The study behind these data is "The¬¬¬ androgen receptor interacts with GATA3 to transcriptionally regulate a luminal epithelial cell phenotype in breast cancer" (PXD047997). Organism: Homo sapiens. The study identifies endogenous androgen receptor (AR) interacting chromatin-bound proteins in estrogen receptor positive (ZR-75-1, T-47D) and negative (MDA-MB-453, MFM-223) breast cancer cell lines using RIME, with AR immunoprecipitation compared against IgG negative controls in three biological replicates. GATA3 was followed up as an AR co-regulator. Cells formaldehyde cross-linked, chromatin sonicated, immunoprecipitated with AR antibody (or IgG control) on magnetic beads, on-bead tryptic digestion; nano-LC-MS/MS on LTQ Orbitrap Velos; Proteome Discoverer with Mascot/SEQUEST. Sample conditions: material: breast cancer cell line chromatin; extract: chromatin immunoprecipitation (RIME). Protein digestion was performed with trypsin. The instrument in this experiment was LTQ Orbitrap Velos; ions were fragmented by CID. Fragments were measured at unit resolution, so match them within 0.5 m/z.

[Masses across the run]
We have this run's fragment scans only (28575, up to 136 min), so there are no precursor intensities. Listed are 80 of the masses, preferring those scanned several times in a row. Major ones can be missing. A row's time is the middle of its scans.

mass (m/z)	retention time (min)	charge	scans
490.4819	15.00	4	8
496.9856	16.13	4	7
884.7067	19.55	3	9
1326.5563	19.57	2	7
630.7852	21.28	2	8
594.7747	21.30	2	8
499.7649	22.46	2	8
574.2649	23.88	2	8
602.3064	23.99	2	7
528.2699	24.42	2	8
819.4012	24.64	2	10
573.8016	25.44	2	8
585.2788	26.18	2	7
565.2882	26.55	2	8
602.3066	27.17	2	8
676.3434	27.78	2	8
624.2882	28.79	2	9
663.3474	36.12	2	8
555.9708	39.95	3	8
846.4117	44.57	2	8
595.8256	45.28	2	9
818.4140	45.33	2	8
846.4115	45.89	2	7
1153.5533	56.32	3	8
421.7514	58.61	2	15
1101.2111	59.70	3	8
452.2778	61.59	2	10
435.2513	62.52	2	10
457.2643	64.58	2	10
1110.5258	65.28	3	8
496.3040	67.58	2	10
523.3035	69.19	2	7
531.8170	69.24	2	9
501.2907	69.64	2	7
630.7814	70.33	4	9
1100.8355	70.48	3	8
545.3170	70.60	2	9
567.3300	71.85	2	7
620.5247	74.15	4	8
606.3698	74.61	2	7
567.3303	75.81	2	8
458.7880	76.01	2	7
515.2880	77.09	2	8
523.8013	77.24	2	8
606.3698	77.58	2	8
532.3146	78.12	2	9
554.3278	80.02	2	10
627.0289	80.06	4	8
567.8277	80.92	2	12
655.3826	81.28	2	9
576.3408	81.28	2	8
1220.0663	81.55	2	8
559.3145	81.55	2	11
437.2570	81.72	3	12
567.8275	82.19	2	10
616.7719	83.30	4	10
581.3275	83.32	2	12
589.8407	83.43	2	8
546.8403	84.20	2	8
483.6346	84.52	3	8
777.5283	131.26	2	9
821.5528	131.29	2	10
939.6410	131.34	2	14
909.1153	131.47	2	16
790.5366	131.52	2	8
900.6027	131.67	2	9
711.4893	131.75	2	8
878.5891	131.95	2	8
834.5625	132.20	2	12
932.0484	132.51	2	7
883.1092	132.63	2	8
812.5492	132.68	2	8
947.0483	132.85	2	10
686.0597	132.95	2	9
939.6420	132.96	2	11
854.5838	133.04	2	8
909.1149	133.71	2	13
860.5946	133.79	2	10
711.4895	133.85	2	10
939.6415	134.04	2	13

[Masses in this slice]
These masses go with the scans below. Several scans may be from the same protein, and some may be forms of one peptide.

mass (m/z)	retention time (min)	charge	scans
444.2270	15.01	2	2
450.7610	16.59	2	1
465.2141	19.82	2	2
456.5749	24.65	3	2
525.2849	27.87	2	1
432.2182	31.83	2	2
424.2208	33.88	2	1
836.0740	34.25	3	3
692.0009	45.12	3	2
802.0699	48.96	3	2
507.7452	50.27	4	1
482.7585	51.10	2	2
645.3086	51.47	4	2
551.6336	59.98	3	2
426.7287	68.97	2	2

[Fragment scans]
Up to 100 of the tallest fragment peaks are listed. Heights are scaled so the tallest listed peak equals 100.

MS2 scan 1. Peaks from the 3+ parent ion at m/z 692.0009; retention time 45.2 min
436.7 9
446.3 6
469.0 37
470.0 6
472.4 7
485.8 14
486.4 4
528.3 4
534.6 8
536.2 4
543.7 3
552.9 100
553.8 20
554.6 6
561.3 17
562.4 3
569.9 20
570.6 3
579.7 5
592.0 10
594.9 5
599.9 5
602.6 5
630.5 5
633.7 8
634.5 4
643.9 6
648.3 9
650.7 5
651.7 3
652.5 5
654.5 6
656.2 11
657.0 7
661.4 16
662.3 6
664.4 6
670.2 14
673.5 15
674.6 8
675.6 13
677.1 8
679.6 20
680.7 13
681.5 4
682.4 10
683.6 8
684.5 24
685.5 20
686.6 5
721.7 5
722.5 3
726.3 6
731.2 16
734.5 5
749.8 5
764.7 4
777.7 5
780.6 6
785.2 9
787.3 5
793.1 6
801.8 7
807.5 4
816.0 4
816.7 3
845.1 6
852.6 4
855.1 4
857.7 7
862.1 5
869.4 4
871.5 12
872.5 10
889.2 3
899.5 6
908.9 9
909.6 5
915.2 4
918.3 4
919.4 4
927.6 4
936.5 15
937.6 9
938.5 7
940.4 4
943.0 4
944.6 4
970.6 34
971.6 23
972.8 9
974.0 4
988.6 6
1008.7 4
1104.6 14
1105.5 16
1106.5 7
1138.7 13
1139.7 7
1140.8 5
Sequence: KGFIGPGVDVPAPDM(ox)N(deam)TGER, 0.85; KGFIGPGVDVPAP(ox)DMN(deam)TGER, 0.05
Fragment assignments (first sequence):
| m/z | ion |
|---|---|
| 469.0 | y8(2+) |
| 1104.6 | y10 |
| 552.9 | y10(2+) |
| 446.3 | b4 |
| 970.6 | b10 |
| 485.8 | b10(2+) |
| 1138.7 | b12 |
| 569.9 | b12(2+) |
| 871.5 | b9 or y17(2+) |
| 971.6 | b10 isotope |
| 1139.7 | b12 isotope |

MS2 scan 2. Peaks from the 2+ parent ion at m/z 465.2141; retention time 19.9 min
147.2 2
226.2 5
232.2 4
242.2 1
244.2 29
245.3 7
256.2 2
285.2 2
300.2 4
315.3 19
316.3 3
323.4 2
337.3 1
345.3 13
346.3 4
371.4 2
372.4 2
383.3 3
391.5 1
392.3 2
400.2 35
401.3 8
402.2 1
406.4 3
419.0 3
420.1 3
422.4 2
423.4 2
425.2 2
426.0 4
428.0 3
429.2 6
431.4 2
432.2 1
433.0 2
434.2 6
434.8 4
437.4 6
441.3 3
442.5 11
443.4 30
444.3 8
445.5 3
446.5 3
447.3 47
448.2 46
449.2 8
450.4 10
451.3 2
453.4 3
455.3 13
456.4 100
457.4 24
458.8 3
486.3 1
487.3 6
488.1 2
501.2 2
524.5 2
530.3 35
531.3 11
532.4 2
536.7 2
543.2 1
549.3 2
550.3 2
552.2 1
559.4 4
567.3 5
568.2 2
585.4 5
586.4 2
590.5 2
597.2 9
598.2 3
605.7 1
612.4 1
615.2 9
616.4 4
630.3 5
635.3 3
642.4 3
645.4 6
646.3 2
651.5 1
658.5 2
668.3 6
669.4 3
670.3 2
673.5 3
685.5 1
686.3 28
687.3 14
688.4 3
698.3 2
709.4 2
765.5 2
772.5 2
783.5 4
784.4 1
Sequence: not identified

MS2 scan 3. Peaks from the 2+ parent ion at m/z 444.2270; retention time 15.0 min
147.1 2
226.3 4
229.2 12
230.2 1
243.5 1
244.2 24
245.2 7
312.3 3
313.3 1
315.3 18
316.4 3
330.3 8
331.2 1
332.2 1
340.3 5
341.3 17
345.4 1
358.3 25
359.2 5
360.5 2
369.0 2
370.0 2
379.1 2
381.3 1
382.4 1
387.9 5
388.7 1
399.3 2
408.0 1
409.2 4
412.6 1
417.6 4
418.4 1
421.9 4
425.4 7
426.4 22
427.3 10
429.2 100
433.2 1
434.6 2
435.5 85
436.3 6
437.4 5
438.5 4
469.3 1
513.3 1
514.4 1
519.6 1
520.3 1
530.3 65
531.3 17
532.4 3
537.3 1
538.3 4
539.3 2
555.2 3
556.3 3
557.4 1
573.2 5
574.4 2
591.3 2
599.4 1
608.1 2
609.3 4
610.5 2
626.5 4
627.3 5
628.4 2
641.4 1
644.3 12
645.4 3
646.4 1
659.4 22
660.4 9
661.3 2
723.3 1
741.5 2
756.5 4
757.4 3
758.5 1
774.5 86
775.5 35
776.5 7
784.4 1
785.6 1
Sequence: LEADQSPK, 0.90; LEDAQSPK, 0.10
Fragment assignments (first sequence):
| m/z | ion |
|---|---|
| 147.1 | y1 |
| 244.2 | y2 |
| 774.5 | y7 |
| 387.9 | y7(2+) |
| 429.2 | b4 |
| 644.3 | b6 |
| 556.3 | y5-18 |
| 756.5 | y7-18 |
| 435.5 | precursor-18(2+) |
| 775.5 | y7 isotope |

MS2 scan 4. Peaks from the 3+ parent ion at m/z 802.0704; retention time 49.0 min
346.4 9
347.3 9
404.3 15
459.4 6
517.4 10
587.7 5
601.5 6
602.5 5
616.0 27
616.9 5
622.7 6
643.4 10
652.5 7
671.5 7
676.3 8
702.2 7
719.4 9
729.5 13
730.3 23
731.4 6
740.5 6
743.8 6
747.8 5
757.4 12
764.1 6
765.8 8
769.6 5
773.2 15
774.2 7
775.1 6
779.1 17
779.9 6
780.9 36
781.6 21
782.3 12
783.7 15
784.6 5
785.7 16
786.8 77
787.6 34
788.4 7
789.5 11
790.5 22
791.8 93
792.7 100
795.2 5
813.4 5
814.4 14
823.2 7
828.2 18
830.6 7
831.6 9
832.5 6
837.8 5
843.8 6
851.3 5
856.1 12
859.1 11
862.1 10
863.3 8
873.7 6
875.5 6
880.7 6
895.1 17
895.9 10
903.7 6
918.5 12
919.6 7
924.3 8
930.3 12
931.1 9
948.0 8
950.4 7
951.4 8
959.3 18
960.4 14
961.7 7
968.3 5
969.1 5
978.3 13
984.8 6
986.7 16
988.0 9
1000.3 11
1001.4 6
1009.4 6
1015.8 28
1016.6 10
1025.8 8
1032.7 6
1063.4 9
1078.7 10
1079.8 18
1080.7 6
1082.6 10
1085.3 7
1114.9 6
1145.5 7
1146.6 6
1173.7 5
Sequence: EKEEFAVPENSSVQQTLELAR, 0.90
Fragment assignments:
| m/z | ion |
|---|---|
| 601.5 | y5 |
| 786.8 | y14(2+) |
| 930.3 | b8 |
| 787.6 | b14(2+) |
| 959.3 | b17(2+) |
| 779.1 | b14-18(2+) |

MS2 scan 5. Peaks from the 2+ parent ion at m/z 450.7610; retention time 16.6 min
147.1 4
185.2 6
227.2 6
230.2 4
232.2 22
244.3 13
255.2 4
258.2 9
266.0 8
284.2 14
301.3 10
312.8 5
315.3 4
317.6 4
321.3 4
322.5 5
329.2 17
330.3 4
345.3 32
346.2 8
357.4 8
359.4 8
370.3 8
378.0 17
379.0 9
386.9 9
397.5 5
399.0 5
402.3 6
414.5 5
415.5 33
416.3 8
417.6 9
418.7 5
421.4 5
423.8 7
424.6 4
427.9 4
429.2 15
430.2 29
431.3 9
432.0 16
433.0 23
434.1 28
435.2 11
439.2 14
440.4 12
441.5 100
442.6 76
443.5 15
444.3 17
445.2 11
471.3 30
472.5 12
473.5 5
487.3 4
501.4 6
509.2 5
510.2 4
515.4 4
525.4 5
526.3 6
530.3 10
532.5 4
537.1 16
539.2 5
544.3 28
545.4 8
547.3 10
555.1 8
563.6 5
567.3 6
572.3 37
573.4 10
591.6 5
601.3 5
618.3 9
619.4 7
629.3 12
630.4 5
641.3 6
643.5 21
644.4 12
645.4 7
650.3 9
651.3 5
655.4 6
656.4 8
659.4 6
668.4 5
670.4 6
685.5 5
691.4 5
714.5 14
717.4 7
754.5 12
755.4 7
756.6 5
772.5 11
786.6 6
Sequence: AGEALSKPK, 0.95
Fragment assignments:
| m/z | ion |
|---|---|
| 147.1 | y1 |
| 244.3 | y2 |
| 572.3 | y5 |
| 643.5 | y6 |
| 772.5 | y7 |
| 386.9 | y7(2+) |
| 415.5 | y8(2+) |
| 258.2 | b3 |
| 329.2 | b4 |
| 754.5 | b8 |
| 227.2 | y2-17 |
| 441.5 | precursor-18(2+) |
| 573.4 | y5 isotope |
| 644.4 | y6 isotope |

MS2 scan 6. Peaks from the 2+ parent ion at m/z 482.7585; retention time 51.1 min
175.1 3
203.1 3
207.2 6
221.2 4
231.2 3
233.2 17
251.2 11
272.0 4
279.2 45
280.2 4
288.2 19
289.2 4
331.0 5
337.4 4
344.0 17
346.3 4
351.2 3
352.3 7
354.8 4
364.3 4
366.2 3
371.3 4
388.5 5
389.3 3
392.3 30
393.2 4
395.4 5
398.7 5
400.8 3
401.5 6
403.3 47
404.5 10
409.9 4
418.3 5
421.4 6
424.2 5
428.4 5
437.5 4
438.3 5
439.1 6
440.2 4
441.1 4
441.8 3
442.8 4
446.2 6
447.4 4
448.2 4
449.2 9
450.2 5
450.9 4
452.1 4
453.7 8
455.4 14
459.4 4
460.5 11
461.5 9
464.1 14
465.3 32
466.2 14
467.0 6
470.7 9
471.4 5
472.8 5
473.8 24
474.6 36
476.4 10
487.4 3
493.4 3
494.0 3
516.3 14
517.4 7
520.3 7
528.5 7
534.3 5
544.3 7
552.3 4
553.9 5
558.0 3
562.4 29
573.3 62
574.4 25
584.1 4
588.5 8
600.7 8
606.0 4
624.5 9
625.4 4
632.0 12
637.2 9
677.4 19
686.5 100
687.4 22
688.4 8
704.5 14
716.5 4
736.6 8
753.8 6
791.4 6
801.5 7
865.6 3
Sequence: YN(deam)LGLDLR, 0.98
Fragment assignments:
| m/z | ion |
|---|---|
| 175.1 | y1 |
| 288.2 | y2 |
| 403.3 | y3 |
| 516.3 | y4 |
| 573.3 | y5 |
| 686.5 | y6 |
| 344.0 | y6(2+) |
| 801.5 | y7 |
| 279.2 | b2 |
| 392.3 | b3 |
| 449.2 | b4 |
| 562.4 | b5 |
| 677.4 | b6 |
| 544.3 | b5-18 |
| 251.2 | a2 |
| 364.3 | a3 |
| 473.8 | precursor-18(2+) |
| 393.2 | b3 isotope |
| 574.4 | y5 isotope |
| 687.4 | y6 isotope |

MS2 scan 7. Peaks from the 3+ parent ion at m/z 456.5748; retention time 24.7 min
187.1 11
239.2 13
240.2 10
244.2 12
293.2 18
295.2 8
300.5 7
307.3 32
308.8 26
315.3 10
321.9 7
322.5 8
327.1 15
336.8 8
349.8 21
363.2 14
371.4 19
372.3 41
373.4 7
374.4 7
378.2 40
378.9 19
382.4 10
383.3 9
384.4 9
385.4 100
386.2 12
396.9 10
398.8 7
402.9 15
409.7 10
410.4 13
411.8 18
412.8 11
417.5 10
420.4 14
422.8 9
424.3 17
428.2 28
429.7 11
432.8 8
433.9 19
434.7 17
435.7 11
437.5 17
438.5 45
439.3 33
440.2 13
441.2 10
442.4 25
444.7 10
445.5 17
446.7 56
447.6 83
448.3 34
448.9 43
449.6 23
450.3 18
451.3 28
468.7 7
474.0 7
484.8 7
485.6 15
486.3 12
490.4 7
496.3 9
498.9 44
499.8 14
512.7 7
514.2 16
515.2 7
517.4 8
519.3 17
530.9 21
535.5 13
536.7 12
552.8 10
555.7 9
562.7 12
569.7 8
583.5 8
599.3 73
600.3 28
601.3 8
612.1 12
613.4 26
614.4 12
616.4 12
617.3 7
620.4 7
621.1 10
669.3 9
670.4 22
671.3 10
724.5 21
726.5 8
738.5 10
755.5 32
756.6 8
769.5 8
Sequence: AHSSMVGVNLPQK, 0.99
Fragment assignments:
| m/z | ion |
|---|---|
| 372.3 | y3 |
| 599.3 | y5 |
| 349.8 | y6(2+) |
| 755.5 | y7 |
| 378.2 | y7(2+) |
| 514.2 | b5 |
| 613.4 | b6 |
| 307.3 | b6(2+) |
| 670.4 | b7 |
| 769.5 | b8 |
| 385.4 | b8(2+) |
| 442.4 | b9(2+) |
| 498.9 | b10(2+) |
| 373.4 | y3 isotope |
| 515.2 | b5 isotope |
| 600.3 | y5 isotope |
| 614.4 | b6 isotope |
| 671.3 | b7 isotope |
| 756.6 | y7 isotope |

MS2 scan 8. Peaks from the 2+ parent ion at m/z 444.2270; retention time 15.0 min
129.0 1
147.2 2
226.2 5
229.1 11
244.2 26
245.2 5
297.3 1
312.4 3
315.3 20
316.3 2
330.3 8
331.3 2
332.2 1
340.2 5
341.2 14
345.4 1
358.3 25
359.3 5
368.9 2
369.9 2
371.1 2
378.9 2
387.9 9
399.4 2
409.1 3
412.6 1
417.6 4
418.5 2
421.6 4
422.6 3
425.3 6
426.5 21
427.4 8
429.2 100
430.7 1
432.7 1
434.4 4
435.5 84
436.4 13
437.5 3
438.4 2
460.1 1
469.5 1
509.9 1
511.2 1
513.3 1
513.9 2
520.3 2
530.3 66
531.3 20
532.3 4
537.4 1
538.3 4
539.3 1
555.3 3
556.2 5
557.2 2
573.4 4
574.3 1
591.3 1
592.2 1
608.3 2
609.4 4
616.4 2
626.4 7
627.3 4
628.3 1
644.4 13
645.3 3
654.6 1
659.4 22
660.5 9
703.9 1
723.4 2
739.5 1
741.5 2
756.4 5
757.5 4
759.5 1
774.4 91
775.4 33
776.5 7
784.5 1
The same precursor as scan 3 and at about the same time. The peaks in common include scan 3's b4, b6, y1, y2, y7 and y7(2+).
Sequence: LEADQSPK, 0.90; LEDAQSPK, 0.05
Fragment assignments (first sequence):
| m/z | ion |
|---|---|
| 147.2 | y1 |
| 244.2 | y2 |
| 774.4 | y7 |
| 387.9 | y7(2+) |
| 429.2 | b4 |
| 644.4 | b6 |
| 556.2 | y5-18 |
| 756.4 | y7-18 |
| 626.4 | b6-18 |
| 435.5 | precursor-18(2+) |
| 775.4 | y7 isotope |

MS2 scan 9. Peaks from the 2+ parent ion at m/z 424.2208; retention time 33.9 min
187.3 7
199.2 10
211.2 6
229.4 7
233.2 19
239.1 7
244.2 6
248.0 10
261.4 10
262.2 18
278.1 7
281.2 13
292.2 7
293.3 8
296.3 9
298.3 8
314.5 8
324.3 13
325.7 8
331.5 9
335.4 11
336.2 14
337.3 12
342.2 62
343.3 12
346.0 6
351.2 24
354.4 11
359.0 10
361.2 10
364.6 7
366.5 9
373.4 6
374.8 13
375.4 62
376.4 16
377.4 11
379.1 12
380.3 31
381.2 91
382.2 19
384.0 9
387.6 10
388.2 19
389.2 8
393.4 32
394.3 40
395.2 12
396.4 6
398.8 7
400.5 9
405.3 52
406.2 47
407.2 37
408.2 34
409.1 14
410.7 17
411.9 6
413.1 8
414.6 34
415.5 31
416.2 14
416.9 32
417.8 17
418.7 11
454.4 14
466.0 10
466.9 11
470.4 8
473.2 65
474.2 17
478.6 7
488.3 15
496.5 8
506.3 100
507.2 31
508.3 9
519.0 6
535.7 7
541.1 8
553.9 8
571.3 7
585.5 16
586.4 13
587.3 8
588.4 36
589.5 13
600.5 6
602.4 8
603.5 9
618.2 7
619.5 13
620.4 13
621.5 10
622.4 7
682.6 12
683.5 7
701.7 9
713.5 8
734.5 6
Sequence: INNMLDK, 0.50; LNNMLDK, 0.50
Fragment assignments (first sequence):
| m/z | ion |
|---|---|
| 262.2 | y2 |
| 375.4 | y3 |
| 506.3 | y4 |
| 734.5 | y6 |
| 342.2 | b3 |
| 473.2 | b4 |
| 244.2 | y2-18 |
| 211.2 | b2-17 |
| 376.4 | y3 isotope |
| 474.2 | b4 isotope |
| 507.2 | y4 isotope |

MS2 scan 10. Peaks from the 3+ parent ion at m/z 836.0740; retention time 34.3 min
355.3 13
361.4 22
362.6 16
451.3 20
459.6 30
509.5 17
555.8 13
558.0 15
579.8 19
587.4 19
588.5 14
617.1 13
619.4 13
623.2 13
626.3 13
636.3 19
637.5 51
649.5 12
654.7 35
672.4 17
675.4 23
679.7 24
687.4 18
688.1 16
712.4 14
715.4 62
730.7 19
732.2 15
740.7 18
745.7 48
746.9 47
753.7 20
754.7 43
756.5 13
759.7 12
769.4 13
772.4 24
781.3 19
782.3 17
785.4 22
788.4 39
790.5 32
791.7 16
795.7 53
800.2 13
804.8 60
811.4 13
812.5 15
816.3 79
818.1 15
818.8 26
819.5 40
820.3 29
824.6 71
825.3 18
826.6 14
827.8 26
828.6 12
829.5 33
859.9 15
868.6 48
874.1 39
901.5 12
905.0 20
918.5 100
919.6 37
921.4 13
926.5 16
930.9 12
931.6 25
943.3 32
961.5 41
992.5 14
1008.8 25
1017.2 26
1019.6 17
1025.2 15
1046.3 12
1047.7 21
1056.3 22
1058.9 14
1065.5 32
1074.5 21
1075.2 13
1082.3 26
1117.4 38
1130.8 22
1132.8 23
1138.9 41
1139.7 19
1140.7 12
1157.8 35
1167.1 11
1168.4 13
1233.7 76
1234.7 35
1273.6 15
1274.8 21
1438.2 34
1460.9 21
Sequence: TEIDKPSQM(ox)QVTDVQDNSIS(fo)VK, 0.50; TEIDKPSQM(ox)QVTDVQDNS(fo)ISVK, 0.30
Fragment assignments (first sequence):
| m/z | ion |
|---|---|
| 361.4 | y3 |
| 675.4 | y6 |
| 790.5 | y7 |
| 918.5 | y8 |
| 509.5 | y9(2+) |
| 1132.8 | y10 |
| 1233.7 | y11 |
| 1460.9 | y13 |
| 804.8 | y14(2+) |
| 868.6 | y15(2+) |
| 1082.3 | y19(2+) |
| 1138.9 | y20(2+) |
| 587.4 | b5 |
| 1273.6 | b11 |
| 637.5 | b11(2+) |
| 688.1 | b12(2+) |
| 745.7 | b13(2+) |
| 1017.2 | b18(2+) |
| 772.4 | y7-18 |
| 901.5 | y8-17 |
| 791.7 | y7 isotope |
| 919.6 | y8 isotope |
| 1234.7 | y11 isotope |

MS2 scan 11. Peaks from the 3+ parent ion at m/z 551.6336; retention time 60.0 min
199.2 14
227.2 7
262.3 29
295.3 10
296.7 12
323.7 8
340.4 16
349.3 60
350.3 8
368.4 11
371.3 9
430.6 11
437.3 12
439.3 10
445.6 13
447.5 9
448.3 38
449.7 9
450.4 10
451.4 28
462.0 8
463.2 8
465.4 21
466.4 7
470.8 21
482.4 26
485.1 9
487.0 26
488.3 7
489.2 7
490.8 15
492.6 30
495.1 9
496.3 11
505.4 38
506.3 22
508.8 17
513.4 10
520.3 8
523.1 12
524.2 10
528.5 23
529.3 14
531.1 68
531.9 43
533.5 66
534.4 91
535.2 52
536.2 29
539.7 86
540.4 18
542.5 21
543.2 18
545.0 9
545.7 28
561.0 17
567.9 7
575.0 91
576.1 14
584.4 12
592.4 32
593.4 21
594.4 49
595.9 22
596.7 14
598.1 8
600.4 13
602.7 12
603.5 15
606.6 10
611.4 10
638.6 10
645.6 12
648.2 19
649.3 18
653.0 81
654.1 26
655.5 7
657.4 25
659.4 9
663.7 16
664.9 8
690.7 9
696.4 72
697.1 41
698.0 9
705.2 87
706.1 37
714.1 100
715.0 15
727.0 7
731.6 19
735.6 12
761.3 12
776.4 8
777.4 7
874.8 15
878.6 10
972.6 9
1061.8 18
Sequence: LLIYS(fo)ASTLASGVSSR, 0.55; LLIYSAS(fo)TLASGVSSR, 0.15; LLIYSAST(fo)LASGVSSR, 0.15
Fragment assignments (first sequence):
| m/z | ion |
|---|---|
| 262.3 | y2 |
| 349.3 | y3 |
| 448.3 | y4 |
| 505.4 | y5 |
| 592.4 | y6 |
| 657.4 | y13(2+) |
| 714.1 | y14(2+) |
| 227.2 | b2 |
| 340.4 | b3 |
| 1061.8 | b10 |
| 575.0 | b11(2+) |
| 603.5 | b12(2+) |
| 653.0 | b13(2+) |
| 696.4 | b14(2+) |
| 488.3 | y5-17 |
| 600.4 | b5-18 |
| 972.6 | b9-18 |
| 594.4 | b12-18(2+) |
| 439.3 | y9(2+) or b8(2+) |
| 350.3 | y3 isotope |

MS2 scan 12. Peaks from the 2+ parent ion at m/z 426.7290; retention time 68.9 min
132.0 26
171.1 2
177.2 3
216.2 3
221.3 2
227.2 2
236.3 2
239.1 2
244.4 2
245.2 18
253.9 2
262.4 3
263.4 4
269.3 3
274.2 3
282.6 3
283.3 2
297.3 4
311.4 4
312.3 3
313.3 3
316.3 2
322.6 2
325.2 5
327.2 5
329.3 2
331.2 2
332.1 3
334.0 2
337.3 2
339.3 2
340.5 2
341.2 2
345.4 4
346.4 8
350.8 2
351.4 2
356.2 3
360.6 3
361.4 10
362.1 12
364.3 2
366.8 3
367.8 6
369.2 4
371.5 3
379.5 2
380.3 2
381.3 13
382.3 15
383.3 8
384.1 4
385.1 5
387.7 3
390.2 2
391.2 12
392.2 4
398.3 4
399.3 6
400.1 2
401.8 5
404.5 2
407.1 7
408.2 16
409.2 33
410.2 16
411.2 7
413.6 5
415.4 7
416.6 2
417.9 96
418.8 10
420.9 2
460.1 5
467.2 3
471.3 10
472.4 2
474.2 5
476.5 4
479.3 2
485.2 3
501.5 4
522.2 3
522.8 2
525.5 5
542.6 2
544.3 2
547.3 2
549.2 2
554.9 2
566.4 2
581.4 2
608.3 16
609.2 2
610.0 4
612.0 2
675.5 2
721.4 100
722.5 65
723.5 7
Sequence: MLYGGRR, 0.75
Fragment assignments:
| m/z | ion |
|---|---|
| 331.2 | y2 |
| 608.3 | y5 |
| 721.4 | y6 |
| 361.4 | y6(2+) |
| 245.2 | b2 |
| 408.2 | b3 |
| 522.2 | b5 |
| 390.2 | b3-18 |
| 391.2 | b3-17 |
| 380.3 | a3 |
| 417.9 | precursor-18(2+) |
| 392.2 | b3-17 isotope |
| 609.2 | y5 isotope |

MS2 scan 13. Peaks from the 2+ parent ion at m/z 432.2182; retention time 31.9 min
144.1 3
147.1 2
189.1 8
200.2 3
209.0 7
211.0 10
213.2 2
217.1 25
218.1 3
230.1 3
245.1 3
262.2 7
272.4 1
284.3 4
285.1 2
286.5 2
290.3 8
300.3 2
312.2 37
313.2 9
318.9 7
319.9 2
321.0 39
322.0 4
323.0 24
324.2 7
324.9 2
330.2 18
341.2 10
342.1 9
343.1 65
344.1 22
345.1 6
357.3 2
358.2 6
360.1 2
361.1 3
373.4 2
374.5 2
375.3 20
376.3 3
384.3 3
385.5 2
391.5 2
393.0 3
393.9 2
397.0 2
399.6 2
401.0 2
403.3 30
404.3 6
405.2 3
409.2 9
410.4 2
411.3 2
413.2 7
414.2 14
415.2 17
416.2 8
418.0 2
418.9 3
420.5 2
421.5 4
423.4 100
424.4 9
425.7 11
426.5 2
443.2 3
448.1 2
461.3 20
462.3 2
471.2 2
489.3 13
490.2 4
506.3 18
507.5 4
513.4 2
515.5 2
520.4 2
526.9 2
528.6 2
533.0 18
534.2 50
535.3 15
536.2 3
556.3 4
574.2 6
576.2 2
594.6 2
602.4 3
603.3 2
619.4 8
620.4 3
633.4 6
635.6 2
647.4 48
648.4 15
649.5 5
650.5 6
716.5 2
Sequence: M(ox)NINDLK, 0.55
Fragment assignments:
| m/z | ion |
|---|---|
| 602.4 | y5 |
| 716.5 | y6 |
| 262.2 | b2 |
| 375.3 | y3 or b3 |
| 489.3 | y4 or b4 |
| 423.4 | precursor-18(2+) |

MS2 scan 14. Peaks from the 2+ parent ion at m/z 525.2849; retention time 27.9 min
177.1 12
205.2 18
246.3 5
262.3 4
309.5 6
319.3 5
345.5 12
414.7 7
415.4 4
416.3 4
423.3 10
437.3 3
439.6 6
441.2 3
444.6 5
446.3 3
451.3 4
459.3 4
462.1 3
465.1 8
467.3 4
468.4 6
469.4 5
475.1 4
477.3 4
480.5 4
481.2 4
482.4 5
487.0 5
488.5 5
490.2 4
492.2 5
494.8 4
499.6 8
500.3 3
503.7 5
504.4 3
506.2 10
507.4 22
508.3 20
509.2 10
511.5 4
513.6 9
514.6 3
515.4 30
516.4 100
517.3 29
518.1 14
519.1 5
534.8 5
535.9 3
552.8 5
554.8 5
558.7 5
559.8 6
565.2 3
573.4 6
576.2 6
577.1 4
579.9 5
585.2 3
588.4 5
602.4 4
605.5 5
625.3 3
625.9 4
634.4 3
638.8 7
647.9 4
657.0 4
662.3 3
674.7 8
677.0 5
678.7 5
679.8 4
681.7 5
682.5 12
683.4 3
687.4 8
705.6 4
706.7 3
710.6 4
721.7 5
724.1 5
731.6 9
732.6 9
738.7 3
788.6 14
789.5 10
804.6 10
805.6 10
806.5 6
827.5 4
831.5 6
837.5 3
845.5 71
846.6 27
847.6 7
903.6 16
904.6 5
Sequence: FGGGTEVVVKG, 0.90
Fragment assignments:
| m/z | ion |
|---|---|
| 731.6 | y7 |
| 788.6 | y8 |
| 845.5 | y9 |
| 423.3 | y9(2+) |
| 205.2 | b2 |
| 262.3 | b3 |
| 319.3 | b4 |
| 846.6 | b9 |
| 177.1 | a2 |
| 516.4 | precursor-18(2+) |
| 847.6 | b9 isotope |

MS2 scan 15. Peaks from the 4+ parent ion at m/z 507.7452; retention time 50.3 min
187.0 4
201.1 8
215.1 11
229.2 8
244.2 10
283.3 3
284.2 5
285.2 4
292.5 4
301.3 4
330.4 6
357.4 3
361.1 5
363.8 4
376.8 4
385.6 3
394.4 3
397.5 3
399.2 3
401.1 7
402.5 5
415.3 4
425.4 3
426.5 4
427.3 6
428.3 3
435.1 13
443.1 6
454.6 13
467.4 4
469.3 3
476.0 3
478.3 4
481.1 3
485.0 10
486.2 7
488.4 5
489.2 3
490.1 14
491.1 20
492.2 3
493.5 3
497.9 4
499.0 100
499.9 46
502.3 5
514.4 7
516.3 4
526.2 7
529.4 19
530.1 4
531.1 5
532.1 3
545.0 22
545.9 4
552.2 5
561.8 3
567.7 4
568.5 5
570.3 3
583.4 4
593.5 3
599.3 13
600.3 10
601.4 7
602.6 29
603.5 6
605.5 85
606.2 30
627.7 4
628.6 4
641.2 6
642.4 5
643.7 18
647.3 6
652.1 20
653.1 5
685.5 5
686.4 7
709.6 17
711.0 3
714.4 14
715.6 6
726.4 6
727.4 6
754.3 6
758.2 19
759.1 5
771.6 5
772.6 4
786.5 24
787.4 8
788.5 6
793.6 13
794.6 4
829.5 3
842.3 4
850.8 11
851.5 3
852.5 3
Sequence: AITDLSLQETSADEMTFR, 0.90
Fragment assignments:
| m/z | ion |
|---|---|
| 435.1 | y7(2+) |
| 529.4 | y9(2+) |
| 758.2 | y13(2+) |
| 514.4 | b5 |
| 714.4 | b7 or y12(2+) |

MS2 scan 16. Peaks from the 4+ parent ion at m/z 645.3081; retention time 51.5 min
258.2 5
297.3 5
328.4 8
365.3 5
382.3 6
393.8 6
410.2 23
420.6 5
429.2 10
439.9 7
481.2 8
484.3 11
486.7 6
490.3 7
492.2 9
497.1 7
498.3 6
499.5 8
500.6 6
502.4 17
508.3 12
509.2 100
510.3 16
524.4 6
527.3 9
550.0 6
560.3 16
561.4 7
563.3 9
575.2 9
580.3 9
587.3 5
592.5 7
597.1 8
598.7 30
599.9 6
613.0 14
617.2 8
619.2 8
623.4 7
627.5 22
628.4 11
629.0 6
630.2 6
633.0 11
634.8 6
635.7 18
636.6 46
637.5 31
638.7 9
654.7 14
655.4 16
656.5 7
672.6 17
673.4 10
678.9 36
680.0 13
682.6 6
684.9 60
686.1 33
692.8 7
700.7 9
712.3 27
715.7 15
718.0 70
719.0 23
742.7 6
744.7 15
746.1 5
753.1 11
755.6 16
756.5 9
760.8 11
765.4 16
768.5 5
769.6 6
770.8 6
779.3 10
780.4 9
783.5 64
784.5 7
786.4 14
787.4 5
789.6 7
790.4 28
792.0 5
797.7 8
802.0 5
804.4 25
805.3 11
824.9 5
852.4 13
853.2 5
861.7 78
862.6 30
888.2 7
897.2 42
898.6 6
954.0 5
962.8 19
Sequence: ENALVQMADGNQAQLAMSHLN(deam)GHK, 0.65; ENALVQMADGN(deam)QAQLAMSHLNGHK, 0.15
Fragment assignments (first sequence):
| m/z | ion |
|---|---|
| 861.7 | y16(2+) |
| 897.2 | y17(2+) |
| 598.7 | y17(3+) |
| 962.8 | y18(2+) |
| 684.9 | y19(3+) |
| 718.0 | y20(3+) |
| 527.3 | b5 |
| 655.4 | b6 |
| 786.4 | b7 |
| 636.6 | b12(2+) |
| 410.2 | b4-18 |
| 509.2 | b5-18 |
| 783.5 | b15-18(2+) |
| 510.3 | b5-18 isotope |
| 656.5 | b6 isotope |
| 787.4 | b7 isotope |

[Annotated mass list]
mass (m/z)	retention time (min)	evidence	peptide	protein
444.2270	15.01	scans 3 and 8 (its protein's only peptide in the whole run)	LEADQSPK	CENPF (rests on one peptide)
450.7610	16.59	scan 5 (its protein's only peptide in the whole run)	AGEALSKPK	VSX2 (rests on one peptide)
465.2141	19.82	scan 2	no label	-
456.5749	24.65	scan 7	AHSSMVGVNLPQK	PGK1
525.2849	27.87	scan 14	FGGGTEVVVKG	-
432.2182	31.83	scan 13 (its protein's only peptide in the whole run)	M(ox)NINDLK (uncertain)	UAP1, if the peptide is right (rests on one peptide)
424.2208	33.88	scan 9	INNMLDK (I or L uncertain)	PGK1 (or a close relative)
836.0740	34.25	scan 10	TEIDKPSQM(ox)QVTDVQDNSIS(fo)VK (site uncertain)	FN1
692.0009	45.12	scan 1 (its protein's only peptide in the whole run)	KGFIGPGVDVPAPDM(ox)N(deam)TGER (site uncertain)	GLUD2 (rests on one peptide)
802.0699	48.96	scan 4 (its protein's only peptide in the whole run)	EKEEFAVPENSSVQQTLELAR	UBQLN1 (rests on one peptide)
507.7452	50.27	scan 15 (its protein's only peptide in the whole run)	AITDLSLQETSADEMTFR	ERMN (rests on one peptide)
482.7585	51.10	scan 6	YN(deam)LGLDLR	GLUD1 (or a close relative)
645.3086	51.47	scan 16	ENALVQMADGNQAQLAMSHLN(deam)GHK (uncertain)	PTBP1, if the peptide is right
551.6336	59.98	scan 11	LLIYS(fo)ASTLASGVSSR (site uncertain)	-
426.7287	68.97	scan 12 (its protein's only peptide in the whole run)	MLYGGRR (uncertain)	ADAM19, if the peptide is right (rests on one peptide)

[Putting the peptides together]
- Scans 7 and 9: 2 peptides of Phosphoglycerate kinase 1 (PGK1, P00558). These scans cover residues 172-184 and 224-230 of its 417 residues. 1 of the peptides could also come from a close relative.